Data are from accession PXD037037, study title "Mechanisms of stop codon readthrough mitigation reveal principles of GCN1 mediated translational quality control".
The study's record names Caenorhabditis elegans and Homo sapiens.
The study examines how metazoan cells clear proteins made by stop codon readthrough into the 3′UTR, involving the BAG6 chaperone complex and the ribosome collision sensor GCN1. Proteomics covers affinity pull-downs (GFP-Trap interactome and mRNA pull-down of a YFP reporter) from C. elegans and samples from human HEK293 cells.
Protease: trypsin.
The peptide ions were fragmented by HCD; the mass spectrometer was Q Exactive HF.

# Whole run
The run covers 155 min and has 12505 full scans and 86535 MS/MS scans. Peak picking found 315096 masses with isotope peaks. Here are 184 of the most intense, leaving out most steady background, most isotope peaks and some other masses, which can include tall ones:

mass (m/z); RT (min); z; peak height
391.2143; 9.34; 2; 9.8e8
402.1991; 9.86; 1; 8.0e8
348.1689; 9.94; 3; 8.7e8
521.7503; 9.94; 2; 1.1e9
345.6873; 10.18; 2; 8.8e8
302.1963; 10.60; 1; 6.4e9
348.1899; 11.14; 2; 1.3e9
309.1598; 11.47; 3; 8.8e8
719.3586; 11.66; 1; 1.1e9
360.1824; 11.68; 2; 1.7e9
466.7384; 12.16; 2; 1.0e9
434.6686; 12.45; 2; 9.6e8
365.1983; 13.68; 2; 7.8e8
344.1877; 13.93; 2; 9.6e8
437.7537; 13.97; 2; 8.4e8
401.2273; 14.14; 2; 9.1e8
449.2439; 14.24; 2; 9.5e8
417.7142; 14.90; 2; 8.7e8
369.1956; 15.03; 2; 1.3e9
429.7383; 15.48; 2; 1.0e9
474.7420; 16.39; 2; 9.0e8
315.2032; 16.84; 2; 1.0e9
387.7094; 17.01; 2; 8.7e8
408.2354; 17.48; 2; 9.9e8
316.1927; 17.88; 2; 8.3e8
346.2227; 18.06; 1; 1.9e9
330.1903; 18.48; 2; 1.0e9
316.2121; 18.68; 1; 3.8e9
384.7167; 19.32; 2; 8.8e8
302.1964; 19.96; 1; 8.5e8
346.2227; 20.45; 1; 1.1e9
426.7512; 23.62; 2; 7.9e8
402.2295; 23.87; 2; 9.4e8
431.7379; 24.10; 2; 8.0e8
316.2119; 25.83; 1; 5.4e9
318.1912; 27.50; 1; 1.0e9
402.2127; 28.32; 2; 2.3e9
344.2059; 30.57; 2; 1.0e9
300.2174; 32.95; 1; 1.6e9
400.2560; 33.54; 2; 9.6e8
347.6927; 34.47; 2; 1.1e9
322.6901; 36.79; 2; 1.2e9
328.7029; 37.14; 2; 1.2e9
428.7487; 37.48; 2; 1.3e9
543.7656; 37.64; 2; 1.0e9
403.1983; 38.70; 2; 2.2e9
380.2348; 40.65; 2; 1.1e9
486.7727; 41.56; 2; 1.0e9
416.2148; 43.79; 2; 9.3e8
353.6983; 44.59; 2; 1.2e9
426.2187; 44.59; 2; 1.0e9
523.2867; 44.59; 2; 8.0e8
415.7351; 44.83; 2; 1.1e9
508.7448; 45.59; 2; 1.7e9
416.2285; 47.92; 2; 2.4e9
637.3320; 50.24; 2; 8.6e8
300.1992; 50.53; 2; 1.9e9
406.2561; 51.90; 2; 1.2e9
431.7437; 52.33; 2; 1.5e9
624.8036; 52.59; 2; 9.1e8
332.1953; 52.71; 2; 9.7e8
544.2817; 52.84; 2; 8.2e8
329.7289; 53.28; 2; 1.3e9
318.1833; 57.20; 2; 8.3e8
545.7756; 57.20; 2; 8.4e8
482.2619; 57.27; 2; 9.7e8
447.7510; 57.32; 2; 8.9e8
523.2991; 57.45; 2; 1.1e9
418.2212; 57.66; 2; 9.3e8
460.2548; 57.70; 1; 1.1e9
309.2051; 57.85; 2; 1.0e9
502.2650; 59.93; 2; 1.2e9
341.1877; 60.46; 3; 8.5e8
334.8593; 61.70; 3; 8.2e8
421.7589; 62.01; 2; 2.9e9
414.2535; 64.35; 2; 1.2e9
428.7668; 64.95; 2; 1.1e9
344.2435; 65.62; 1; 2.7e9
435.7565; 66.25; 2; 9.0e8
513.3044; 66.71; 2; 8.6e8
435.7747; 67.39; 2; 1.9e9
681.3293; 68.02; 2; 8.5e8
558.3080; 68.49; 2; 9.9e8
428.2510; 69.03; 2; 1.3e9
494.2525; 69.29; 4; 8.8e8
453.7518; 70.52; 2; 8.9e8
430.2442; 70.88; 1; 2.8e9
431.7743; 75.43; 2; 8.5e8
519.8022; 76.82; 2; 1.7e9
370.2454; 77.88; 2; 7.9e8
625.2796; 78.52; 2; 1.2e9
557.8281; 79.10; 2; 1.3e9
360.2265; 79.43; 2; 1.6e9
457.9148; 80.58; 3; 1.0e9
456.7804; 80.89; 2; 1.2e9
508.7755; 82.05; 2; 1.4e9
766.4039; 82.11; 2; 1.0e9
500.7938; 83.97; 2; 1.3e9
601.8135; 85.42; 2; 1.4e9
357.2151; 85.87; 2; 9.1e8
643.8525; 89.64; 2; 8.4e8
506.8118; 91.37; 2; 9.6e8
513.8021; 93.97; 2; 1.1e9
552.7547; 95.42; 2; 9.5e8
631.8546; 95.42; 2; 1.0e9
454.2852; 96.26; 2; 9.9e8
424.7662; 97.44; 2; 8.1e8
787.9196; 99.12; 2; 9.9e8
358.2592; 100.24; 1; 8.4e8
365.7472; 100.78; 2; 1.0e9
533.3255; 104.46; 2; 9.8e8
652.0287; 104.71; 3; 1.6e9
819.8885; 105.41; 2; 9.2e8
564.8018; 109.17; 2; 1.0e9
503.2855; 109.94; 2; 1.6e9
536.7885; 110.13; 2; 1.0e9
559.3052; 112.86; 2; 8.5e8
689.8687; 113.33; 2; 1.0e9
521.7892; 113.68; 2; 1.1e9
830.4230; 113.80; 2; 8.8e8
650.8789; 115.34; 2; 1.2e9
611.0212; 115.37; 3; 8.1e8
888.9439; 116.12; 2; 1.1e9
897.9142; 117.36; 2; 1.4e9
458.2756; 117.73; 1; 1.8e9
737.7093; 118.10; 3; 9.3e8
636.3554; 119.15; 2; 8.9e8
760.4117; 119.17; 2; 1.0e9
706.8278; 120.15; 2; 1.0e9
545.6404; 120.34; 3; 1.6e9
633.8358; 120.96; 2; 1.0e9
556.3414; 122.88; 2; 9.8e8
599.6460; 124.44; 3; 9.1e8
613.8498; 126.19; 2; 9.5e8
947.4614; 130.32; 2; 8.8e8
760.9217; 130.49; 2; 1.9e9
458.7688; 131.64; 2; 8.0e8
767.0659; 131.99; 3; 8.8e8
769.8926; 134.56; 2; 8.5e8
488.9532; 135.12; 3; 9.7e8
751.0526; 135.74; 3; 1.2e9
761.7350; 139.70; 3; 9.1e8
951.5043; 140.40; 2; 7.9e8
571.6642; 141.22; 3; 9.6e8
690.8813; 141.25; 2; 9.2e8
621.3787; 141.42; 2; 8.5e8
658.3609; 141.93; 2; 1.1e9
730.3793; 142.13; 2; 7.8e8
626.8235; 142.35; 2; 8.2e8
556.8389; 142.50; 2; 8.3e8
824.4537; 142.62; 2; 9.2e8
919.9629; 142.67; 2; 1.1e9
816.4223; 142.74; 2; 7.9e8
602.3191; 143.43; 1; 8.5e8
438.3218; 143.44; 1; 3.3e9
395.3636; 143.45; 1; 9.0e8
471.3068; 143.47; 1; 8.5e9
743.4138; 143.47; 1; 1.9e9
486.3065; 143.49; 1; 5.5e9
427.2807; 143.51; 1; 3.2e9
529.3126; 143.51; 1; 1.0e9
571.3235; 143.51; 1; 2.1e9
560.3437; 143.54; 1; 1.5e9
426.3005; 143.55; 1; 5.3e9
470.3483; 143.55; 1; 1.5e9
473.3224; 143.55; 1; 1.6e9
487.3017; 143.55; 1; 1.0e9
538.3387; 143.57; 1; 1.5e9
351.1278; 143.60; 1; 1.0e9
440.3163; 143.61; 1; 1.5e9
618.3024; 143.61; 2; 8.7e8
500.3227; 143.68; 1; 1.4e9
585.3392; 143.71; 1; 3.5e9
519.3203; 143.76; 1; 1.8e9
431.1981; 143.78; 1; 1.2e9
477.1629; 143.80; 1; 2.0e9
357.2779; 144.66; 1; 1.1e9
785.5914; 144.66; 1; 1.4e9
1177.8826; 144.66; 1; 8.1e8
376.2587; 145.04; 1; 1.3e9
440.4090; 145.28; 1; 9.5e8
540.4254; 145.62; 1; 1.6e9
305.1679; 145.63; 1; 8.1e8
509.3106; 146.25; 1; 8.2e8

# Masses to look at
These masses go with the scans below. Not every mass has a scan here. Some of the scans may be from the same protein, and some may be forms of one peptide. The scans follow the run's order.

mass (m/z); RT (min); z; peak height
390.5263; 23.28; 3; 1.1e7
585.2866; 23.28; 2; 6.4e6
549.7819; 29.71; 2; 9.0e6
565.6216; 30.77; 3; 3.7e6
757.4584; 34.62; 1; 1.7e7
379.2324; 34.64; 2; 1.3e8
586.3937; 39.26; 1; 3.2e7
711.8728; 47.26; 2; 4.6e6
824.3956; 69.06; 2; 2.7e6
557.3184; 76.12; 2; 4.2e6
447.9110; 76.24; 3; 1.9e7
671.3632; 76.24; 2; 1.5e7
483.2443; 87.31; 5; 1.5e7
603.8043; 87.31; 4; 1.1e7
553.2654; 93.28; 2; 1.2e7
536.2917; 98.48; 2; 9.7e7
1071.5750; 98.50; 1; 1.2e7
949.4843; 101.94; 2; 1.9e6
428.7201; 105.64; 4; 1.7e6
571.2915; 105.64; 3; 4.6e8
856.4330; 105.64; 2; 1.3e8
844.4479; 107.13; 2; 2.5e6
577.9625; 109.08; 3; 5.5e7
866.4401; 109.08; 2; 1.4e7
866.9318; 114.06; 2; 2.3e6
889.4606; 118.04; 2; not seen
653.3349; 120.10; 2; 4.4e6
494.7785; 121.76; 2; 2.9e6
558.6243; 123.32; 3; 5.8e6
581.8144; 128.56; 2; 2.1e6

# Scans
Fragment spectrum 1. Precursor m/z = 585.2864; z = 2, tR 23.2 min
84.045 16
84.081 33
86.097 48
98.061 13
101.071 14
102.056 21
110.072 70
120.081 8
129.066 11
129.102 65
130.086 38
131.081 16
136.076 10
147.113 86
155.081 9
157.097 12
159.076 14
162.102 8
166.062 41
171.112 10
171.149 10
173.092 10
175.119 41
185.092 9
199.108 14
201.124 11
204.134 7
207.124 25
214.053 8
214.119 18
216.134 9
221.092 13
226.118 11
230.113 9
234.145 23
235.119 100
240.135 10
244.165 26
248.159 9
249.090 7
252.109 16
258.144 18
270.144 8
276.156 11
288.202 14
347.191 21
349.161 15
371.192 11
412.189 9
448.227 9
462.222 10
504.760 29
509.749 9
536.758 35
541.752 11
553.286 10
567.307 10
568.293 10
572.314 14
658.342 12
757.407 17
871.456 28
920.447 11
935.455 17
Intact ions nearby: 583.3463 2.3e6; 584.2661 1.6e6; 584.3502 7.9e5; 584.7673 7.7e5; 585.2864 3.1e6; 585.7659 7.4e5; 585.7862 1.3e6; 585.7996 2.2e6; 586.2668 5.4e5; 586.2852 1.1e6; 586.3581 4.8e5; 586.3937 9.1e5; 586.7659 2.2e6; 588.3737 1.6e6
Identified fragments: y1+ +K at 147.113, y2+ +E at 276.156, y3+ +A at 347.191, y4+ +D at 462.222, y8+ at 935.455, y9++ +H at 536.758, b2+ +PH at 235.119, b3+ +N at 349.161, b4+ +V at 448.227, b7++ +M(ox)ID at 412.189, y1-H2O+ at 129.102, y1-NH3+ at 130.086, y2-H2O+ at 258.144, y6-CH4SO+ at 658.342, y7-CH4SO+ at 757.407, y8-CH4SO+ at 871.456, y9-CH4SO++ at 504.760, a2+ at 207.124, prec-CH4SO++ at 553.286, NV internal at 214.119, HN internal at 252.109, immonium E-H2O at 84.045, immonium K-NH3 at 84.081, immonium L/I at 86.097, immonium E at 102.056, immonium H at 110.072
Shortlist:
  PHNVM(ox)IDAEK 0.99

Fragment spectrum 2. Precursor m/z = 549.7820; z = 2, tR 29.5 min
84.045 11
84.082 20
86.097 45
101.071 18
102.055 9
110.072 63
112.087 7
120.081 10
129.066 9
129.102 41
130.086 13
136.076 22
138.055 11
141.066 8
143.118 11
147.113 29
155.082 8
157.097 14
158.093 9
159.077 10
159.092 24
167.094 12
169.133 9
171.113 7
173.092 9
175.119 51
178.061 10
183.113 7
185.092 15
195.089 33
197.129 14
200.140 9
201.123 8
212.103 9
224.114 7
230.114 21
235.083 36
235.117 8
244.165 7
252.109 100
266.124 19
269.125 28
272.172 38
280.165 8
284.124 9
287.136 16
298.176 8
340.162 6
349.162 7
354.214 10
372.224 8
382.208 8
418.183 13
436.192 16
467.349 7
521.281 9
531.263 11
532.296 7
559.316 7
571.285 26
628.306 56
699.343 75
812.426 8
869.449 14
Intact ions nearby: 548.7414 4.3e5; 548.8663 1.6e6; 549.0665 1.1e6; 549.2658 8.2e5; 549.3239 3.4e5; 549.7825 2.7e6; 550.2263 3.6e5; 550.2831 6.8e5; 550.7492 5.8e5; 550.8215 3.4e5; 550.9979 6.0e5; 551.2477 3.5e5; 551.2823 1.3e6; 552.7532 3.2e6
Identified fragments: y1+ +R at 175.119, y5+ at 571.285, y6+ +G at 628.306, y7+ +A at 699.343, y8+ +I at 812.426, y9+ +G at 869.449, b2+ +GA at 129.066, b3+ +T at 230.114, b4+ +G at 287.136, y1-NH3+ at 158.093, b3-H2O+ at 212.103, b4-H2O+ at 269.125, b5-H2O+ at 382.208, a2+ at 101.071, immonium E-H2O at 84.045, immonium L/I at 86.097, immonium E at 102.055, immonium R-NH3 at 112.087
Shortlist:
  GATGIAGPP(ox)GER 0.65

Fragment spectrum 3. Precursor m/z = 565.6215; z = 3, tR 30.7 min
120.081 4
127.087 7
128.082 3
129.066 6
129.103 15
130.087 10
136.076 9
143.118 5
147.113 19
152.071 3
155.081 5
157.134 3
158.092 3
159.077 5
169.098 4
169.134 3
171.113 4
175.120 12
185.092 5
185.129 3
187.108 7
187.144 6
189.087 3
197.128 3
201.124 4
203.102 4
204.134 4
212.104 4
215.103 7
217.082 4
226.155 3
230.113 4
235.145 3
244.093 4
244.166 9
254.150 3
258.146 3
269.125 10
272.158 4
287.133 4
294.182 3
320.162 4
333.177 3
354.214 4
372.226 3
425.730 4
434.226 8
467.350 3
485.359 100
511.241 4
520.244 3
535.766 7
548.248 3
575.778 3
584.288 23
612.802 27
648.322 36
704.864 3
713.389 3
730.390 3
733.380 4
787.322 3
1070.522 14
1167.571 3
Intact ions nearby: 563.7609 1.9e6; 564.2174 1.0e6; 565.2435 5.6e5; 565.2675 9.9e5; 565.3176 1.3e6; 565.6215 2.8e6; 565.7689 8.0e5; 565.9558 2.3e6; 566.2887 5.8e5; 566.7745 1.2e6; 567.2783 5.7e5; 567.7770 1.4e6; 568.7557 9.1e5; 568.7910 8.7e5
Identified fragments: y1+ +K at 147.113, y3+ +GE at 333.177, y10+ at 1070.522, y10++ at 535.766, y11+ +P at 1167.571, y11++ at 584.288, y12++ +G at 612.802, y13++ +A at 648.322, y14++ +I at 704.864, y15++ +G at 733.380, b2+ +GA at 129.066, b3+ +T at 230.113, b4+ +G at 287.133, y1-H2O+ at 129.103, y1-NH3+ at 130.087, y2-H2O+ at 258.146, y11-NH3++ at 575.778, b3-H2O+ at 212.104, b4-H2O+ at 269.125, TGI-H2O internal at 254.150, TGI internal at 272.158
Shortlist:
  GATGIAGPP(ox)GERGPQGEK 0.65

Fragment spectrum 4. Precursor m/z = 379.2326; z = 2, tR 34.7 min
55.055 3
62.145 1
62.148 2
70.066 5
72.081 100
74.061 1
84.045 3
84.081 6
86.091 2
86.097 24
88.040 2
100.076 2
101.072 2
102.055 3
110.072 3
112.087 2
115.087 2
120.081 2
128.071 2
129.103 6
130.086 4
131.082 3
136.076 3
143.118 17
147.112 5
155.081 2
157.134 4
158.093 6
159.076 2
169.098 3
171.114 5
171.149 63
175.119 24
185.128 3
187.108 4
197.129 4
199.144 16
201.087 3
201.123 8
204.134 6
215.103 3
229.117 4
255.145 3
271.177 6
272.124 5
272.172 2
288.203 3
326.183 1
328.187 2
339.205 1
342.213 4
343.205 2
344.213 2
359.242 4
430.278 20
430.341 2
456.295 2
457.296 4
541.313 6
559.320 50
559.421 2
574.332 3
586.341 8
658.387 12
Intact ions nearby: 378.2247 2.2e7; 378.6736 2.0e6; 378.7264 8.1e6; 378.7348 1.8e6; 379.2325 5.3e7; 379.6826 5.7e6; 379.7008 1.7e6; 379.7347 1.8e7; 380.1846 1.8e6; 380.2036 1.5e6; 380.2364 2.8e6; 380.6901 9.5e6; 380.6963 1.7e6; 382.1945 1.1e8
Identified fragments: y1+ +R at 175.119, y2+ +L at 288.203, y3+ +A at 359.242, y4+ +A at 430.278, y5+ +E at 559.320, y6+ +V at 658.387, b2+ +VV at 199.144, b3+ +E at 328.187, y1-NH3+ at 158.093, y2-NH3+ at 271.177, y3-NH3+ at 342.213, y5-H2O+ at 541.313, a2+ at 171.149, AL-CO internal at 157.134, AL internal at 185.128, EA internal at 201.087, VE-CO internal at 201.123, VE internal at 229.117, EAA internal at 272.124, immonium V at 72.081, immonium E-H2O at 84.045, immonium L/I at 86.097, immonium E at 102.055, immonium R-NH3 at 112.087
Shortlist:
  VVEAALR 0.99

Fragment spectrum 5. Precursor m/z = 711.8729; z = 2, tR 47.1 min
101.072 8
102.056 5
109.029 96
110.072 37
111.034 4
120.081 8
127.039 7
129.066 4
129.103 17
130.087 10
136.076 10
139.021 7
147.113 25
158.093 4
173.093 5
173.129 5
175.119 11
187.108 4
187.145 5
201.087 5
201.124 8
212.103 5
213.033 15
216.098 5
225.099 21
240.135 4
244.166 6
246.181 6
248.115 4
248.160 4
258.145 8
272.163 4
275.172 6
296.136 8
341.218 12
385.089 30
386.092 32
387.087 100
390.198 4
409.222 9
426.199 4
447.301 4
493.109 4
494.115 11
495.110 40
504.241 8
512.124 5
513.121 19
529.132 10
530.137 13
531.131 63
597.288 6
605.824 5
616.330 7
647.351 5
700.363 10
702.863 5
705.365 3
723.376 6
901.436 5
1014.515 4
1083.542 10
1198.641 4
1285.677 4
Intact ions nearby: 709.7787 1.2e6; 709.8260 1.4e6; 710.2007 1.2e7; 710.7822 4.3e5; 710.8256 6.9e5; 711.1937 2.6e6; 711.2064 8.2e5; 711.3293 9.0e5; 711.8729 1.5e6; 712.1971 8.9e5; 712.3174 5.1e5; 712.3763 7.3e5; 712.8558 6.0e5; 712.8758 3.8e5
Identified fragments: y1+ +K at 147.113, y2+ +Q at 275.172, y3+ +D at 390.198, y4+ +N at 504.241, y6+ +PV at 700.363, y8+ +SN at 901.436, y9+ +L at 1014.515, y11+ +AI at 1198.641, y12+ +S at 1285.677, b2+ +HS at 225.099, b3+ +A at 296.136, b4+ +I at 409.222, b7+ +LSN at 723.376, y1-H2O+ at 129.103, y1-NH3+ at 130.087, y2-NH3+ at 258.145, b7-H2O+ at 705.365, prec-H2O++ at 702.863, SAI internal at 272.163, PVND internal at 426.199, immonium Q at 101.072, immonium H at 110.072
Shortlist:
  HSAILSNPVNDQK 0.99

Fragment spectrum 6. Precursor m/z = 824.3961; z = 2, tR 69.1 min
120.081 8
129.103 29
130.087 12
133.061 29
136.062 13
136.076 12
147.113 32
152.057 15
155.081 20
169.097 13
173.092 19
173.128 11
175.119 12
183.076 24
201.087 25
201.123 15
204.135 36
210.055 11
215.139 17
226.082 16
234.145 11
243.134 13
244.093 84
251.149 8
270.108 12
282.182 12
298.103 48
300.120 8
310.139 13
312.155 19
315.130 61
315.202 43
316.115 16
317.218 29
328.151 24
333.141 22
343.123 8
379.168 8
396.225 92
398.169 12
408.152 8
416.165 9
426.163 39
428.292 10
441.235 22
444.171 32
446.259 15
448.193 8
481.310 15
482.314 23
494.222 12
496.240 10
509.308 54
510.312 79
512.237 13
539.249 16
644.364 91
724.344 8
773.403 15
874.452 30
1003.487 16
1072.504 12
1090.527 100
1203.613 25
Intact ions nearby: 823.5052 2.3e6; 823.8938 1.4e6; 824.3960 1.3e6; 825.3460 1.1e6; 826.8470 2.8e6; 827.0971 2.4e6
Identified fragments: y1+ +K at 147.113, y2+ +G at 204.135, y3+ +L at 317.218, y4+ +E at 446.259, y6+ +PT at 644.364, y7+ +E at 773.403, y8+ +T at 874.452, y9+ +E at 1003.487, y10+ +S at 1090.527, y11+ +I at 1203.613, b2+ +EA at 201.087, b3+ +D at 316.115, b4+ +Q at 444.171, y1-H2O+ at 129.103, y1-NH3+ at 130.087, y10-H2O+ at 1072.504, b2-H2O+ at 183.076, b3-H2O+ at 298.103, b4-H2O+ at 426.163, b5-H2O+ at 539.249, a2+ at 173.092, IS-CO internal at 173.128, IS internal at 201.123, EL-CO internal at 215.139, EL internal at 243.134, DQ internal at 244.093, TEP-H2O internal at 310.139, ADQ internal at 315.130, TEP internal at 328.151, PTEL internal at 441.235
Shortlist:
  EADQISETEPTELGK at M+1 0.99

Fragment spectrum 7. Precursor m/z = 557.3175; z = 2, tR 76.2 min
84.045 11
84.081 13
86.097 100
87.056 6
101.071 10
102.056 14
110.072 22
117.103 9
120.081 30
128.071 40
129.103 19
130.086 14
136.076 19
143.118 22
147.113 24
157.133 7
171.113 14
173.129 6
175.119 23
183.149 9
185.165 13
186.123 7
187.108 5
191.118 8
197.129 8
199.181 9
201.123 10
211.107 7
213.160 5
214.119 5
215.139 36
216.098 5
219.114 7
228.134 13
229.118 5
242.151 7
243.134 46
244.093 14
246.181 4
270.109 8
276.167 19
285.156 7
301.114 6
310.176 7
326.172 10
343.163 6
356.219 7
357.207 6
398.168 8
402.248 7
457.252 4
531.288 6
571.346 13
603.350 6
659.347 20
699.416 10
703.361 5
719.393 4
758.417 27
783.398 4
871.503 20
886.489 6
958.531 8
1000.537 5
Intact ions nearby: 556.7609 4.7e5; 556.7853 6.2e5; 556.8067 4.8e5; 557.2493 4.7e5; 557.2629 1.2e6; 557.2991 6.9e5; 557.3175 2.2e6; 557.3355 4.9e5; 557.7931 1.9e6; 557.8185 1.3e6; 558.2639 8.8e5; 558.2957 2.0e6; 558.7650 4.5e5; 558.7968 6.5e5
Identified fragments: y1+ +R at 175.119, y3+ +VQ at 402.248, y4+ +E at 531.288, y5+ +Q at 659.347, y6+ +V at 758.417, y7+ +I at 871.503, y8+ +E at 1000.537, b2+ +LE at 243.134, b3+ +I at 356.219, a2+ at 215.139, immonium E-H2O at 84.045, immonium L/I at 86.097, immonium Q at 101.071, immonium E at 102.056
Shortlist:
  LEIVQEVQR 0.99

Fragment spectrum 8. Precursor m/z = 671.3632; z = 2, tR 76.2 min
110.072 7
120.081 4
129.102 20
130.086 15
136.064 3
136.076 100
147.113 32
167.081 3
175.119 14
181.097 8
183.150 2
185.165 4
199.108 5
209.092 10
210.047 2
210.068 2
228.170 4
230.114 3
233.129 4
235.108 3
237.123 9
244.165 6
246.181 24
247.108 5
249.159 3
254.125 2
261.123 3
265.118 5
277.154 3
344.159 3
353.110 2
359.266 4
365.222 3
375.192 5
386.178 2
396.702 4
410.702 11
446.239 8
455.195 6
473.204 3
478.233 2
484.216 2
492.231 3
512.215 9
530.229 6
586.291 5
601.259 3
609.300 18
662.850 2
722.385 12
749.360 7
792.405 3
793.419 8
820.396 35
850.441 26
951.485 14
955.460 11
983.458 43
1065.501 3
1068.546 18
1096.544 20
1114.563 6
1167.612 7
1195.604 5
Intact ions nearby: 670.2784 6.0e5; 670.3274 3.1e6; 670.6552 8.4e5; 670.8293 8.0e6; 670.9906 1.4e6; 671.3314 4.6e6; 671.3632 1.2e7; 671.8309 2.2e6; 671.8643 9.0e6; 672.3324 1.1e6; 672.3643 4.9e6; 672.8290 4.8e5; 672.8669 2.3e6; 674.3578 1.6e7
Identified fragments: y1+ +K at 147.113, y2+ +V at 246.181, y3+ +I at 359.266, b3+ +NRD at 386.178, b5+ +TV at 586.291, b6+ +Y at 749.360, b7+ +A at 820.396, b7++ at 410.702, b8+ +Y at 983.458, b8++ at 492.231, b9+ +I at 1096.544, b10+ +V at 1195.604, y1-H2O+ at 129.102, y1-NH3+ at 130.086, y2-H2O+ at 228.170, b2-NH3+ at 254.125, a7+ at 792.405, a8+ at 955.460, a9+ at 1068.546, a10+ at 1167.612, prec-NH3++ at 662.850, YA internal at 235.108, YI-CO internal at 249.159, YI internal at 277.154, immonium Y at 136.076
Shortlist:
  NRDTVYAYIVK 0.99
Apparently also in the isolation window: EPYTGAIYAAER/2 at m/z 670.83, with y1+ at 175.119, y4+ at 446.239, y5+ at 609.300, y6+ at 722.385, y7+ at 793.419, y8+ at 850.441, y9+ at 951.485

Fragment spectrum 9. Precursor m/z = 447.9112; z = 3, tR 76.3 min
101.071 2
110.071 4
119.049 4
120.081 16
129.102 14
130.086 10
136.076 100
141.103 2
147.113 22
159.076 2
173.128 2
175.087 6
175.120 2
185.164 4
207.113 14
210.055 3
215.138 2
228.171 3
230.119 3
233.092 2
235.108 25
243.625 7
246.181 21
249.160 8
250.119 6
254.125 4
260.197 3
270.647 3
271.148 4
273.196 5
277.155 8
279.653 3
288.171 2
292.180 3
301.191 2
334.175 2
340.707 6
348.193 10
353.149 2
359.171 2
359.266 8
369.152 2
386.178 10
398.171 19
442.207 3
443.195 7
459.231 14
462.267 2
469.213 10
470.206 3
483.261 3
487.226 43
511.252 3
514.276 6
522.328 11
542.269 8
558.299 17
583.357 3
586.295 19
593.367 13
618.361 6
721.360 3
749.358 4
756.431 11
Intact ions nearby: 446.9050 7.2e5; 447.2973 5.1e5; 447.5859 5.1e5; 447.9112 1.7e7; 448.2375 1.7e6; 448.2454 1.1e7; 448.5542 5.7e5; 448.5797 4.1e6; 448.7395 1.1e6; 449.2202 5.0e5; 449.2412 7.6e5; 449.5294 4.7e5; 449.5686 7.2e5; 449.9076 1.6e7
The same neutral mass as scan 8, in a different charge state and at about the same time. Shared peaks include that scan's b3+, b5+, b6+, y1+, y2+ and y3+.
Identified fragments: y1+ +K at 147.113, y2+ +V at 246.181, y3+ +I at 359.266, y4+ +Y at 522.328, y5+ +A at 593.367, y6+ +Y at 756.431, b2+ +NR at 271.148, b3+ +D at 386.178, b4+ +T at 487.226, b5+ +V at 586.295, b6+ +Y at 749.358, y1-H2O+ at 129.102, y1-NH3+ at 130.086, y2-H2O+ at 228.171, b2-NH3+ at 254.125, b3-NH3+ at 369.152, b4-H2O+ at 469.213, a4+ at 459.231, a5+ at 558.299, a6+ at 721.360, YA-CO internal at 207.113, YA internal at 235.108, YI-CO internal at 249.160, YI internal at 277.155, VYA internal at 334.175, AYI internal at 348.193, YAY internal at 398.171, YAYI internal at 511.252, immonium Y at 136.076
Shortlist:
  NRDTVYAYIVK 0.99

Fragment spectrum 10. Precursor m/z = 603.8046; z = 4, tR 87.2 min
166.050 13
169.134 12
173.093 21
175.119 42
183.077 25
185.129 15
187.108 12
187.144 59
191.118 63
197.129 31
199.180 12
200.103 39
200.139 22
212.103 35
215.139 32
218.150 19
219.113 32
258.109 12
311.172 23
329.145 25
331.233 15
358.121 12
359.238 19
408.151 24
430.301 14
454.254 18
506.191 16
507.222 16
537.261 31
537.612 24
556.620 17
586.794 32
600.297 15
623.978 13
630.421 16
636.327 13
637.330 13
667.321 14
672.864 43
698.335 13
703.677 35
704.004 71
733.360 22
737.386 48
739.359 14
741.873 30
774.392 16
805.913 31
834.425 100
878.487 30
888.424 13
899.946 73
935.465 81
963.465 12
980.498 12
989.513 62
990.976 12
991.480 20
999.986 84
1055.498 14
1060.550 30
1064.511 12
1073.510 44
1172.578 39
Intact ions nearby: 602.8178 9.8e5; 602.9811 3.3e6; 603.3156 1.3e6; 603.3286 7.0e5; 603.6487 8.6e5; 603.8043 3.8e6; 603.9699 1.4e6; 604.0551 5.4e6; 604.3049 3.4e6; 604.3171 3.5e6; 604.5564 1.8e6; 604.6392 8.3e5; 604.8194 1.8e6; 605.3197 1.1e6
Identified fragments: y1+ +R at 175.119, y4+ +AHA at 454.254, y8+ at 878.487, y11++ +YFR at 672.864, y12++ +E at 737.386, y13++ +H at 805.913, y13+++ at 537.612, y14++ +G at 834.425, y14+++ at 556.620, y15++ +M at 899.946, y15+++ at 600.297, y16++ +A at 935.465, y16+++ at 623.978, y17++ +E at 999.986, y19+++ +AQ at 733.360, b2+ +LT at 215.139, y17-H2O++ at 990.976, y17-NH3++ at 991.480, y18-NH3++ at 1055.498, b2-H2O+ at 197.129, a2+ at 187.144, TA internal at 173.093, AQ internal at 200.103, QE internal at 258.109, AQE internal at 329.145
Shortlist:
  LTAQEAMGHEYFRPVVEAHAR 0.99
Apparently also in the isolation window: FADDESIVIAK/2 at m/z 604.32, with y2+ at 218.150, b2+ at 219.113, y3+ at 331.233, y4+ at 430.301, y6+ at 630.421, y9+ at 989.513, y10+ at 1060.550

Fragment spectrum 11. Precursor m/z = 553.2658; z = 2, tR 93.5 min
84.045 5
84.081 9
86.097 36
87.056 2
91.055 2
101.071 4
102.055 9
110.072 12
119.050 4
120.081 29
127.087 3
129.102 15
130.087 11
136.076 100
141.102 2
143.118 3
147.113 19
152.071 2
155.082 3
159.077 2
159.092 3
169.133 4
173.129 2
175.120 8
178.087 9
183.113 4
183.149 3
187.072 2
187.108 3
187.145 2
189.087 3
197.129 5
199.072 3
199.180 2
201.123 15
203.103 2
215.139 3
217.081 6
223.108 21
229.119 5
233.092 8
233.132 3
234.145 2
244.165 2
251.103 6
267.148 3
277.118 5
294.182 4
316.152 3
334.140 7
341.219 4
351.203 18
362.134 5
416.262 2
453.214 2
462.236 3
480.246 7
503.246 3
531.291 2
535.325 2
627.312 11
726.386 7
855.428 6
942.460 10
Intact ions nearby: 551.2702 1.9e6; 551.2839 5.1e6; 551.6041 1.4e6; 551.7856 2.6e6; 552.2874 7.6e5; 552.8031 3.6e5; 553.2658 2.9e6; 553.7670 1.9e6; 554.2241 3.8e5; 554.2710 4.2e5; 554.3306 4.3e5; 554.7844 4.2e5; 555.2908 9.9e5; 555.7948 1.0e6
Identified fragments: y1+ +K at 147.113, y2+ +F at 294.182, y3+ +G at 351.203, y4+ +E at 480.246, y5+ +F at 627.312, y6+ +V at 726.386, y7+ +E at 855.428, y8+ +S at 942.460, b2+ +YS at 251.103, y1-H2O+ at 129.102, y1-NH3+ at 130.087, y4-H2O+ at 462.236, b2-H2O+ at 233.092, b3-H2O+ at 362.134, a2+ at 223.108, EG-CO internal at 159.077, EG internal at 187.072, SE-CO internal at 189.087, SE-H2O internal at 199.072, EV-CO internal at 201.123, SE internal at 217.081, EV internal at 229.119, FE internal at 277.118, SEV internal at 316.152, FEG internal at 334.140, immonium E-H2O at 84.045, immonium K-NH3 at 84.081, immonium E at 102.055, immonium F at 120.081, immonium Y at 136.076
Shortlist:
  YSEVFEGFK 0.99

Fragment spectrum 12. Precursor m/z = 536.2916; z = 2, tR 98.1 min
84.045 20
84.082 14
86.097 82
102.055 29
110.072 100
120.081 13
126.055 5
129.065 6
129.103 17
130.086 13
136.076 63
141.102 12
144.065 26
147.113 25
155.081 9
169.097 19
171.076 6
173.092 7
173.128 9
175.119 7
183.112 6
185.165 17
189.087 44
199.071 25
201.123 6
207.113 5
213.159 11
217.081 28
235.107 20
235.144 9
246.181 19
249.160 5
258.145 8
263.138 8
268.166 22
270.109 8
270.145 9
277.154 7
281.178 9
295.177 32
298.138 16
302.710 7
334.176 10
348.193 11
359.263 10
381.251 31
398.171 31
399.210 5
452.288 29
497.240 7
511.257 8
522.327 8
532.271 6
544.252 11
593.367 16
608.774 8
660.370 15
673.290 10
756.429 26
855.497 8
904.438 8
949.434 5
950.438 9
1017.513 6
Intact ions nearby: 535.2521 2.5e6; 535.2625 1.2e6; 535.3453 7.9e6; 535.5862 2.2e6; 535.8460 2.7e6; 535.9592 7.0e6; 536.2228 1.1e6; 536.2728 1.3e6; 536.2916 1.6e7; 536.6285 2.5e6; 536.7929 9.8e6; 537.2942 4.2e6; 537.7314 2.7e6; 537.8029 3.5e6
Compared with scan 9, the neutral mass is about 270.14 Da lighter. Shared peaks include that scan's y1+, y2+, y3+, y4+, y5+ and y6+. Shifted by that mass: that scan's b4+ to 217.081 (b2+ here).
Identified fragments: y1+ +K at 147.113, y2+ +V at 246.181, y3+ +I at 359.263, y4+ +Y at 522.327, y5+ +A at 593.367, y6+ +Y at 756.429, y7+ +V at 855.497, b2+ +DT at 217.081, y1-H2O+ at 129.103, y1-NH3+ at 130.086, b2-H2O+ at 199.071, b3-H2O+ at 298.138, a2+ at 189.087, VYA internal at 334.176, AYI internal at 348.193, YAY internal at 398.171, VYAY internal at 497.240, YAYI internal at 511.257, immonium K-NH3 at 84.082, immonium L/I at 86.097, immonium Y at 136.076
Shortlist:
  DTVYAYIVK 0.99

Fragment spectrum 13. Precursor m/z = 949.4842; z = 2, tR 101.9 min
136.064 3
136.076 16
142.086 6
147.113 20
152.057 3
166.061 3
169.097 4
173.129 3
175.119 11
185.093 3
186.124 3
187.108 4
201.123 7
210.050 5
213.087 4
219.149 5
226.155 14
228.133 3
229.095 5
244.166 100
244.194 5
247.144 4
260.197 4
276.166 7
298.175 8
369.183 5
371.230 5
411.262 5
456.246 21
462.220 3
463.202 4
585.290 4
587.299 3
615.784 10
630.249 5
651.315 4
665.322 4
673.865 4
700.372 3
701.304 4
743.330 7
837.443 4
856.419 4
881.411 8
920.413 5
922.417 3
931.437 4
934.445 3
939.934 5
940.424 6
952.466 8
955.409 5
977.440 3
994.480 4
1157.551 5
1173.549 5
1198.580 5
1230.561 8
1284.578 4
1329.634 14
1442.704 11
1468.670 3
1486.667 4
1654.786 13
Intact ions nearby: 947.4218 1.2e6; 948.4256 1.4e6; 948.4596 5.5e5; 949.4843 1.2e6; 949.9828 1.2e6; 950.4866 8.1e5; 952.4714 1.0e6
Identified fragments: y1+ +K at 147.113, y2+ +P at 244.166, y4+ +PD at 456.246, y10+ at 1198.580, y15++ at 856.419, b3+ +K(cm)AL at 371.230, b5+ +SE at 587.299, b7+ +LH at 837.443, b8+ +D at 952.466, b10+ +YD at 1230.561, b10++ at 615.784, b11+ +V at 1329.634, b11++ at 665.322, b12+ +I at 1442.704, b14+ +PD at 1654.786, y2-H2O+ at 226.155, b8-H2O+ at 934.445, LS-CO internal at 173.129, PD-CO internal at 185.093, LS internal at 201.123, PD internal at 213.087, immonium Y at 136.076
Shortlist:
  K(cm)ALSELHDYDVIPDPK 0.75

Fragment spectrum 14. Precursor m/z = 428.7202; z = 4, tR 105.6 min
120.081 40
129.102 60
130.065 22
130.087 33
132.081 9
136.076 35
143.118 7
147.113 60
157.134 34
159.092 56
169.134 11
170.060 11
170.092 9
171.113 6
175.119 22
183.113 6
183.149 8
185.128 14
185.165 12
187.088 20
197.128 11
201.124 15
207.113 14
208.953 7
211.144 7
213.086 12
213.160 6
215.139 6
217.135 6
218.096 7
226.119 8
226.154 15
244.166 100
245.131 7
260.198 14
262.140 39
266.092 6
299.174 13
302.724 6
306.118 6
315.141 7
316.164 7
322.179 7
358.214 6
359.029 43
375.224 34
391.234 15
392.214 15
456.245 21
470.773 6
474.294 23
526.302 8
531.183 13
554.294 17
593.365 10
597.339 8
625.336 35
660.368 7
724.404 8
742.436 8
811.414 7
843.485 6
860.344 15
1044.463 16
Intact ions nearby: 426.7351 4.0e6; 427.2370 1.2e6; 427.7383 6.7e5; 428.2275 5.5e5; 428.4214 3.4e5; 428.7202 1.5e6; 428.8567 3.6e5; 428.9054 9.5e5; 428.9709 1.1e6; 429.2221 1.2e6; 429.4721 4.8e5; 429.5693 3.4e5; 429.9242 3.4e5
Identified fragments: y1+ +K at 147.113, y2+ +P at 244.166, y4+ +PD at 456.245, y7++ +DVI at 392.214, b2+ +AL at 185.128, b9+ at 1044.463, y1-H2O+ at 129.102, y1-NH3+ at 130.087, y2-H2O+ at 226.154, a2+ at 157.134, HDYD internal at 531.183, immonium Y at 136.076
Shortlist:
  ALSELHDYDVIPDPK 0.90

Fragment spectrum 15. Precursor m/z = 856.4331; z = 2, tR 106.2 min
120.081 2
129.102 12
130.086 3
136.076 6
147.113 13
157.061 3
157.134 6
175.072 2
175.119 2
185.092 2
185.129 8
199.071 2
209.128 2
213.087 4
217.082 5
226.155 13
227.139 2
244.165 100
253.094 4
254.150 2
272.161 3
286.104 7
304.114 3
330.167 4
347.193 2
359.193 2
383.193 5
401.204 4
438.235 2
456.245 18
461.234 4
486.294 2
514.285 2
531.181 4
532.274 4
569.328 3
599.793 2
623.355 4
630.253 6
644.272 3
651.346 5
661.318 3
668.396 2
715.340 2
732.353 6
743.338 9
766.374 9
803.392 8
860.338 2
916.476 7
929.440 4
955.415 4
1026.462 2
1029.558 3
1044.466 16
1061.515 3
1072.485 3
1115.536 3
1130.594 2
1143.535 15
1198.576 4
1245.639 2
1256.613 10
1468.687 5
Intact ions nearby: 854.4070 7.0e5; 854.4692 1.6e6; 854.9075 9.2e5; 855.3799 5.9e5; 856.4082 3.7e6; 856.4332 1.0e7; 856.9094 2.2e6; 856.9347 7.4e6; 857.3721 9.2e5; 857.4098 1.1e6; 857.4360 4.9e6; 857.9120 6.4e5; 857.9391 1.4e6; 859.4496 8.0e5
Same neutral mass as scan 14, at another charge. Recurring here: that scan's b2+, b9+, y1+, y2+ and y4+.
Identified fragments: y1+ +K at 147.113, y2+ +P at 244.165, y3+ +D at 359.193, y4+ +P at 456.245, y5+ +I at 569.328, y6+ +V at 668.396, y9+ +DYD at 1061.515, y10+ +H at 1198.576, y10++ at 599.793, b2+ +AL at 185.129, b3+ +S at 272.161, b4+ +E at 401.204, b5+ +L at 514.285, b6+ +H at 651.346, b7+ +D at 766.374, b8+ +Y at 929.440, b9+ +D at 1044.466, b10+ +V at 1143.535, b11+ +I at 1256.613, b13+ +PD at 1468.687, y1-H2O+ at 129.102, y1-NH3+ at 130.086, y2-H2O+ at 226.155, y2-NH3+ at 227.139, y4-H2O+ at 438.235, b3-H2O+ at 254.150, b4-H2O+ at 383.193, b9-H2O+ at 1026.462, a2+ at 157.134, a5+ at 486.294, a6+ at 623.355, a10+ at 1115.536, PD-CO internal at 185.092, SE-H2O internal at 199.071, PD internal at 213.087, SE internal at 217.082, HD internal at 253.094, LSE internal at 330.167, HDYD internal at 531.181, immonium Y at 136.076
Shortlist:
  ALSELHDYDVIPDPK 0.99

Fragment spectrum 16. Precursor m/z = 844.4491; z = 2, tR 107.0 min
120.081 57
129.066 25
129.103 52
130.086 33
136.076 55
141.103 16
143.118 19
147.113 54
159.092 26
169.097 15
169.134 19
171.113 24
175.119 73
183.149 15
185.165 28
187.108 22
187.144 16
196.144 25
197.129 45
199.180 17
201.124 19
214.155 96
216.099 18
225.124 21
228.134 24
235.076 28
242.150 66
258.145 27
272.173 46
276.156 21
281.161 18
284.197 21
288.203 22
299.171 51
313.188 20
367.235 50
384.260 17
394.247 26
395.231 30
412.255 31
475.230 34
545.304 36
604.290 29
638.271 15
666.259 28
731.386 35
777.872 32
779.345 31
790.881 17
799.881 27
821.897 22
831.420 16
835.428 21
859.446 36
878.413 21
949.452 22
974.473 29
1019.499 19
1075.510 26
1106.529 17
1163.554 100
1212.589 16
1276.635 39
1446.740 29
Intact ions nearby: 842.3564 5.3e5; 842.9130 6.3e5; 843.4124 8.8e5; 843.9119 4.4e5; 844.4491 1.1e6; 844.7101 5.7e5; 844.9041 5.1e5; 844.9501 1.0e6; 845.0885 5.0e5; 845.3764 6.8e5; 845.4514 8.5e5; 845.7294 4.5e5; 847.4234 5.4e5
Identified fragments: y1+ +K at 147.113, y2+ +E at 276.156, y5+ +NDV at 604.290, y7+ +NL at 831.420, y9+ +ST at 1019.499, y10+ +S at 1106.529, y11+ +G at 1163.554, y12+ +I at 1276.635, y14+ +GL at 1446.740, b2+ +QI at 242.150, b3+ +G at 299.171, b4+ +L at 412.255, y1-H2O+ at 129.103, y1-NH3+ at 130.086, y2-H2O+ at 258.145, b2-NH3+ at 225.124, b3-H2O+ at 281.161, b4-H2O+ at 394.247, b4-NH3+ at 395.231, a2+ at 214.155, a4+ at 384.260, IGL internal at 284.197
Shortlist:
  QIGLIGSSTNLNDVEK 0.99

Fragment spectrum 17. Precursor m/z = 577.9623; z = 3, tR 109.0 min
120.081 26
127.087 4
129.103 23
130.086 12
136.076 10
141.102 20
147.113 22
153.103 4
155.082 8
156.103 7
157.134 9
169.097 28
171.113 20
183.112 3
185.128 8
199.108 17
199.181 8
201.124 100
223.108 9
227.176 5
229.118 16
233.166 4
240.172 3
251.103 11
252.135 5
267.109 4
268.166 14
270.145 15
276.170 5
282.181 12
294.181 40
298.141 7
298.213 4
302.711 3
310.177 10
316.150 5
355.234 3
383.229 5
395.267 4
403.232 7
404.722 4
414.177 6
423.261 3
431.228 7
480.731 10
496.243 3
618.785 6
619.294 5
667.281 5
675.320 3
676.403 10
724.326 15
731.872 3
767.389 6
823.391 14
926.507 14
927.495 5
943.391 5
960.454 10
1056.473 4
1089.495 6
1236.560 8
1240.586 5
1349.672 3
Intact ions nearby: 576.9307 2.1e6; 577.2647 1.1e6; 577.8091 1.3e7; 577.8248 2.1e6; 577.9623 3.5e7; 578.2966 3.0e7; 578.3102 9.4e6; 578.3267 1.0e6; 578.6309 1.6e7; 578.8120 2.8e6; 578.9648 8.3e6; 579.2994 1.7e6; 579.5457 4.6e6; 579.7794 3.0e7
Identified fragments: y1+ +K at 147.113, y2+ +F at 294.181, y4+ +SD at 496.243, y6+ +NN at 724.326, y7+ +V at 823.391, y8+ +H at 960.454, y8++ at 480.731, y9+ +E at 1089.495, y10+ +F at 1236.560, y10++ at 618.785, y12++ +LI at 731.872, y13++ +A at 767.389, b2+ +TP at 199.108, b3+ +A at 270.145, b4+ +L at 383.229, y1-H2O+ at 129.103, y1-NH3+ at 130.086, y2-H2O+ at 276.170, b3-H2O+ at 252.135, a2+ at 171.113, a4+ at 355.234, PAL internal at 282.181, ALI internal at 298.213, PALI internal at 395.267, FEH internal at 414.177, immonium F at 120.081
Shortlist:
  TPALIFEHVNNSDFK 0.99

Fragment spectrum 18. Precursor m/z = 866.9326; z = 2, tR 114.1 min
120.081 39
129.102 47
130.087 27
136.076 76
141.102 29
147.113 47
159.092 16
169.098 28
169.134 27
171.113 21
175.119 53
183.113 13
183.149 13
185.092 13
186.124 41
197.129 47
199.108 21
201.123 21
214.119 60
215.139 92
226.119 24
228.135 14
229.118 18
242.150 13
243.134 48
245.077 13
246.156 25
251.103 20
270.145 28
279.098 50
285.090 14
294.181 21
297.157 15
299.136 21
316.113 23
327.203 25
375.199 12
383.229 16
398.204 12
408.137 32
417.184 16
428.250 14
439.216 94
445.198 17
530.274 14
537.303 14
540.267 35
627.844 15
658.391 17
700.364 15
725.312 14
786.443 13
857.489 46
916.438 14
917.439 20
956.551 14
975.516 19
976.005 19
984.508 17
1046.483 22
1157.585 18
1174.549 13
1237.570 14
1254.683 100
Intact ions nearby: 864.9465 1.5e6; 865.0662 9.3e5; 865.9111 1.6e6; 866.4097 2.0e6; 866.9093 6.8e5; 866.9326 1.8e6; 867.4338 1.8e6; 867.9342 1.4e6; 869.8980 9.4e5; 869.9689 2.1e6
Identified fragments: y1+ +K at 147.113, y2+ +F at 294.181, y6+ at 725.312, b2+ +TP at 199.108, b3+ +A at 270.145, b4+ +L at 383.229, y1-H2O+ at 129.102, y1-NH3+ at 130.087, a2+ at 171.113, a3+ at 242.150, immonium F at 120.081
Shortlist:
  TPALIFEHVN(deam)NSDFK 0.35
  TPALIFEHVNN(deam)SDFK 0.30
Same sequence; the site is what is uncertain.

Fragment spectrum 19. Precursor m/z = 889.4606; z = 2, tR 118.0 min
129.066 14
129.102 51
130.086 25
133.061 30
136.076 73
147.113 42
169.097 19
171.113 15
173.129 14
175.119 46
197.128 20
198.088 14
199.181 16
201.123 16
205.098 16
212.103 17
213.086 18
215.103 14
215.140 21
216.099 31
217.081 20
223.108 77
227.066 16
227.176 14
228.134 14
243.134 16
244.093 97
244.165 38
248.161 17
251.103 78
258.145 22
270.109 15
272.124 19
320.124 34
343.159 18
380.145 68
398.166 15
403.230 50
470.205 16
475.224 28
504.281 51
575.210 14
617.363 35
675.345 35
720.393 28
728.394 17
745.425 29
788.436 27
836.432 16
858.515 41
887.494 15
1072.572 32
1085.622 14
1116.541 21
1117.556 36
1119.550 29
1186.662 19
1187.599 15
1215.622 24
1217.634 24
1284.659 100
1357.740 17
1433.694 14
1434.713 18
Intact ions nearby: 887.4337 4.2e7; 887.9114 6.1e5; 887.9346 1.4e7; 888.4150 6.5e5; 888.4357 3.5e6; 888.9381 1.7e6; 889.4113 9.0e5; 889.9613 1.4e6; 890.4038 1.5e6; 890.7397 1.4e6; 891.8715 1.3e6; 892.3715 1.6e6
Identified fragments: y1+ +K at 147.113, y4+ +GAQ at 403.230, y5+ +T at 504.281, y6+ +L at 617.363, y7+ +Q at 745.425, y8+ +L at 858.515, y10+ +NL at 1085.622, y11+ +T at 1186.662, y13+ +GN at 1357.740, b2+ +FG at 205.098, b3+ +D at 320.124, y1-H2O+ at 129.102, y1-NH3+ at 130.086, y2-NH3+ at 258.145, y7-NH3+ at 728.394, b6-NH3+ at 575.210
Shortlist:
  FGDTGNTNLLQLTGAQK 0.99

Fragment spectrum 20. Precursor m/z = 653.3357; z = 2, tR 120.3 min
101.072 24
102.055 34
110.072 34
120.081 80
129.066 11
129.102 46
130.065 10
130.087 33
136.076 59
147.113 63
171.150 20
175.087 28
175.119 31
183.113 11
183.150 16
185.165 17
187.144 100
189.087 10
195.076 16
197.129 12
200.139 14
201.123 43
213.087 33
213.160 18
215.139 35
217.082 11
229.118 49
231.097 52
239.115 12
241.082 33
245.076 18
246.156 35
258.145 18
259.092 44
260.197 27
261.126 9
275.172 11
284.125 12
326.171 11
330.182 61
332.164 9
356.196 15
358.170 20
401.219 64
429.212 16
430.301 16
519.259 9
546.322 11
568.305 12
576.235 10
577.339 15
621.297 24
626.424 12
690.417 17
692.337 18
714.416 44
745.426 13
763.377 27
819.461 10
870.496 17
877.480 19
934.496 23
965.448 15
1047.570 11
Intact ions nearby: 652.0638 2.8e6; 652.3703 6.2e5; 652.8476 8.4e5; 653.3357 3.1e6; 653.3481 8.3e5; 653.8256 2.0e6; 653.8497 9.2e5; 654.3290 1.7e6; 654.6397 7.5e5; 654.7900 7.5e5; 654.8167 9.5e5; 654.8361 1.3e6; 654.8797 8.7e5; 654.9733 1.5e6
Identified fragments: y1+ +K at 147.113, y2+ +I at 260.197, y4+ +AV at 430.301, y5+ +M(ox) at 577.339, y6+ +L at 690.417, y7+ +E at 819.461, y8+ +D at 934.496, y9+ +L at 1047.570, b2+ +EE at 259.092, y1-H2O+ at 129.102, y1-NH3+ at 130.087, y6-CH4SO+ at 626.424, y8-CH4SO+ at 870.496, b2-H2O+ at 241.082, a1+ at 102.055, a2+ at 231.097, LM(ox)A internal at 332.164
Shortlist:
  EELDELM(ox)AVIK 0.99

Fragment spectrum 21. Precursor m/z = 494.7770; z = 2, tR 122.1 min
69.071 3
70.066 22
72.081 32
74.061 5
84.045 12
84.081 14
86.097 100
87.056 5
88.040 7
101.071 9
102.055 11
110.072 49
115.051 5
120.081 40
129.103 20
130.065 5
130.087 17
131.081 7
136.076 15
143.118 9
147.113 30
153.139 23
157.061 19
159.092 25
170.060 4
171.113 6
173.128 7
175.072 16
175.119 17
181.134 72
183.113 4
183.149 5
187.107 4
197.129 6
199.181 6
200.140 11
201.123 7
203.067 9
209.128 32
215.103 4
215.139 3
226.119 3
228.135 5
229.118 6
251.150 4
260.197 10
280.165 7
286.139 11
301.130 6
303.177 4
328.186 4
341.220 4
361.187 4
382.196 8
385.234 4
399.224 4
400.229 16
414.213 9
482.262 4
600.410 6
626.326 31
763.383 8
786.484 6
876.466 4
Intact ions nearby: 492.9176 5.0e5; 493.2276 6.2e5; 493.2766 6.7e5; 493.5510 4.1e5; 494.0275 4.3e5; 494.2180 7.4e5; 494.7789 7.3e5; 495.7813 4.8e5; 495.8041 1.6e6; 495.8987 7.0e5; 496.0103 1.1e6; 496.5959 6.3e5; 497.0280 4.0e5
Identified fragments: y1+ +K at 147.113, y2+ +L at 260.197, y5+ +NLL at 600.410, y6+ +W at 786.484, b2+ +SD at 203.067, y1-H2O+ at 129.103, y1-NH3+ at 130.087, y6-NH3++ at 385.234, a2+ at 175.072, NLL internal at 341.220, WNL internal at 414.213, immonium K-NH3 at 84.081, immonium L/I at 86.097, immonium N at 87.056, immonium D at 88.040, immonium W at 159.092
Shortlist:
  SDWNLLLK 0.65

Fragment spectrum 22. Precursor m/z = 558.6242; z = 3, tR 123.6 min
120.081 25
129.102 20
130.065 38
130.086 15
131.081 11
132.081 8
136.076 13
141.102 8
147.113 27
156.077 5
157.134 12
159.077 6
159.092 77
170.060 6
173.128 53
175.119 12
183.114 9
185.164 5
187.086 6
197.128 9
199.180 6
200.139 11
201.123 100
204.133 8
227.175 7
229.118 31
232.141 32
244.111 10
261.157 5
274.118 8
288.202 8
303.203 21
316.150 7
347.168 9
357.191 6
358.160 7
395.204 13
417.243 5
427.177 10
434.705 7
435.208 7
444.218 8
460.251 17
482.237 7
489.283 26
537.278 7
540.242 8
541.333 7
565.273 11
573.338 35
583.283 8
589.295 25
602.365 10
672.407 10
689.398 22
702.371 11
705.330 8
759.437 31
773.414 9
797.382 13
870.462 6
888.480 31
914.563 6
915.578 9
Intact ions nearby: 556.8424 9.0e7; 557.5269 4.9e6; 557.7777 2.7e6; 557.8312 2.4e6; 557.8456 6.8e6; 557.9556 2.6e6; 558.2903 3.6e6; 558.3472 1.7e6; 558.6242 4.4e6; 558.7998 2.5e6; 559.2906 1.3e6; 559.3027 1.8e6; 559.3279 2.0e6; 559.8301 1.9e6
Identified fragments: y1+ +R at 175.119, y2+ +I at 288.202, y3+ +E at 417.243, y5+ +GD at 589.295, y6+ +L at 702.371, y7+ +A at 773.414, a2+ at 157.134
Shortlist:
  AILM(ox)QEAQALGDEIR 0.90

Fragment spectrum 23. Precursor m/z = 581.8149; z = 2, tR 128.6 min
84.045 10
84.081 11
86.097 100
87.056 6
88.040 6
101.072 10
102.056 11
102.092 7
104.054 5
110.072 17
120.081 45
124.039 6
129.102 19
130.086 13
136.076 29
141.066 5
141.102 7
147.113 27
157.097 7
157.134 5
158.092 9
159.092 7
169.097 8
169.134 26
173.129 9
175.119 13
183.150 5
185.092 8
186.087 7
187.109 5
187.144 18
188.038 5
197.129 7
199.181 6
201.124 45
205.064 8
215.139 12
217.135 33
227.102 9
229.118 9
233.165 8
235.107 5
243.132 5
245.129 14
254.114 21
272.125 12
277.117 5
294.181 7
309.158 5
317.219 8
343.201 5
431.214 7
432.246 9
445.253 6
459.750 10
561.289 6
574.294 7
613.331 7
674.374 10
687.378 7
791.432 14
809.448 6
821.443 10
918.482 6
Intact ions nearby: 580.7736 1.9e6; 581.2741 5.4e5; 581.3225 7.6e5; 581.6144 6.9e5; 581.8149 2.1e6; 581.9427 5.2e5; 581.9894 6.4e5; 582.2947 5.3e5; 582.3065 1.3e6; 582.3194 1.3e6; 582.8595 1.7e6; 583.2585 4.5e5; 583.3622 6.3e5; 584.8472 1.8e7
Identified fragments: y1+ +K at 147.113, y3+ +GI at 317.219, y4+ +N(deam) at 432.246, y5+ +E at 561.289, y6+ +I at 674.374, y7+ +F at 821.443, y8++ +P at 459.750, b2+ +LM at 245.129, y1-H2O+ at 129.102, y1-NH3+ at 130.086, a2+ at 217.135, immonium E-H2O at 84.045, immonium K-NH3 at 84.081, immonium L/I at 86.097, immonium E at 102.056, immonium M at 104.054, immonium F at 120.081
Shortlist:
  LMPFIEN(deam)GIK 0.99

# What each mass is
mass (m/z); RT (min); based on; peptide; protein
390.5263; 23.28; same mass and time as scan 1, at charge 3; PHNVM(ox)IDAEK; kin-3
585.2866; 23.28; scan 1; PHNVM(ox)IDAEK; kin-3
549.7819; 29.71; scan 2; GATGIAGPP(ox)GER (uncertain); dpy-17, if the peptide is right
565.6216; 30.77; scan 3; GATGIAGPP(ox)GERGPQGEK (uncertain); dpy-17, if the peptide is right
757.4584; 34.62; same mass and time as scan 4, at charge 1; VVEAALR; cox-5A
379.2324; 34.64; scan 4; VVEAALR; cox-5A
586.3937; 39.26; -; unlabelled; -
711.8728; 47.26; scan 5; HSAILSNPVNDQK; unc-64
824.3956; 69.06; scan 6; EADQISETEPTELGK at M+1; catp-1
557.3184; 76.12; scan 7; LEIVQEVQR; catp-1
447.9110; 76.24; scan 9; NRDTVYAYIVK; cox-5A
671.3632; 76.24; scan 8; NRDTVYAYIVK; cox-5A
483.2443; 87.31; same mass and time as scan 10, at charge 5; LTAQEAMGHEYFRPVVEAHAR; kin-3
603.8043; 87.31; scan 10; LTAQEAMGHEYFRPVVEAHAR; kin-3
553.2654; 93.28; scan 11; YSEVFEGFK; kin-3
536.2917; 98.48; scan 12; DTVYAYIVK; cox-5A
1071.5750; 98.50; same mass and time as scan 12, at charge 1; DTVYAYIVK; cox-5A
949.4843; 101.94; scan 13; K(cm)ALSELHDYDVIPDPK (uncertain); cox-5A, if the peptide is right
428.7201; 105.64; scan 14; ALSELHDYDVIPDPK; cox-5A
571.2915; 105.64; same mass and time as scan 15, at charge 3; ALSELHDYDVIPDPK; cox-5A
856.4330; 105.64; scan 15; ALSELHDYDVIPDPK; cox-5A
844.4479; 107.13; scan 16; QIGLIGSSTNLNDVEK; catp-1
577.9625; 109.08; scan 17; TPALIFEHVNNSDFK; kin-3
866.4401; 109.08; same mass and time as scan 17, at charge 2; TPALIFEHVNNSDFK; kin-3
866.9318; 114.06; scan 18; TPALIFEHVN(deam)NSDFK (only a guess); kin-3, if the peptide is right
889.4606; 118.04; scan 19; FGDTGNTNLLQLTGAQK; umps-1
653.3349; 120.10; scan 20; EELDELM(ox)AVIK; unc-64
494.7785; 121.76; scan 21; SDWNLLLK (uncertain); catp-1, if the peptide is right
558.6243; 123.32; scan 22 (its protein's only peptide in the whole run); AILM(ox)QEAQALGDEIR; hars-1 (rests on one peptide)
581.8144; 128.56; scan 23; LMPFIEN(deam)GIK; toe-1

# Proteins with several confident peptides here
- Scans 1, 10, 11 and 17: 4 peptides of Casein kinase II subunit alpha (kin-3, P18334). These scans cover residues 49-57, 107-121, 158-167 and 312-332 of its 360 residues. Scan 18 may belong here too.
- Scans 4, 8, 9, 12, 14 and 15: 4 peptides of Cytochrome c oxidase subunit 5A, mitochondrial (cox-5A, P55954). These scans cover residues 65-86 and 113-123 of its 174 residues. Scan 13 may belong here too.
- Scans 5 and 20: 2 peptides of Syntaxin-1A homolog (unc-64, O16000). These scans cover residues 60-72 and 75-85 of its 291 residues.
- Scans 6, 7 and 16: 3 peptides of Cation transporting ATPase (catp-1, G5EBE7). These scans cover residues 528-542, 742-757 and 798-806 of its 1121 residues. Scan 21 may belong here too.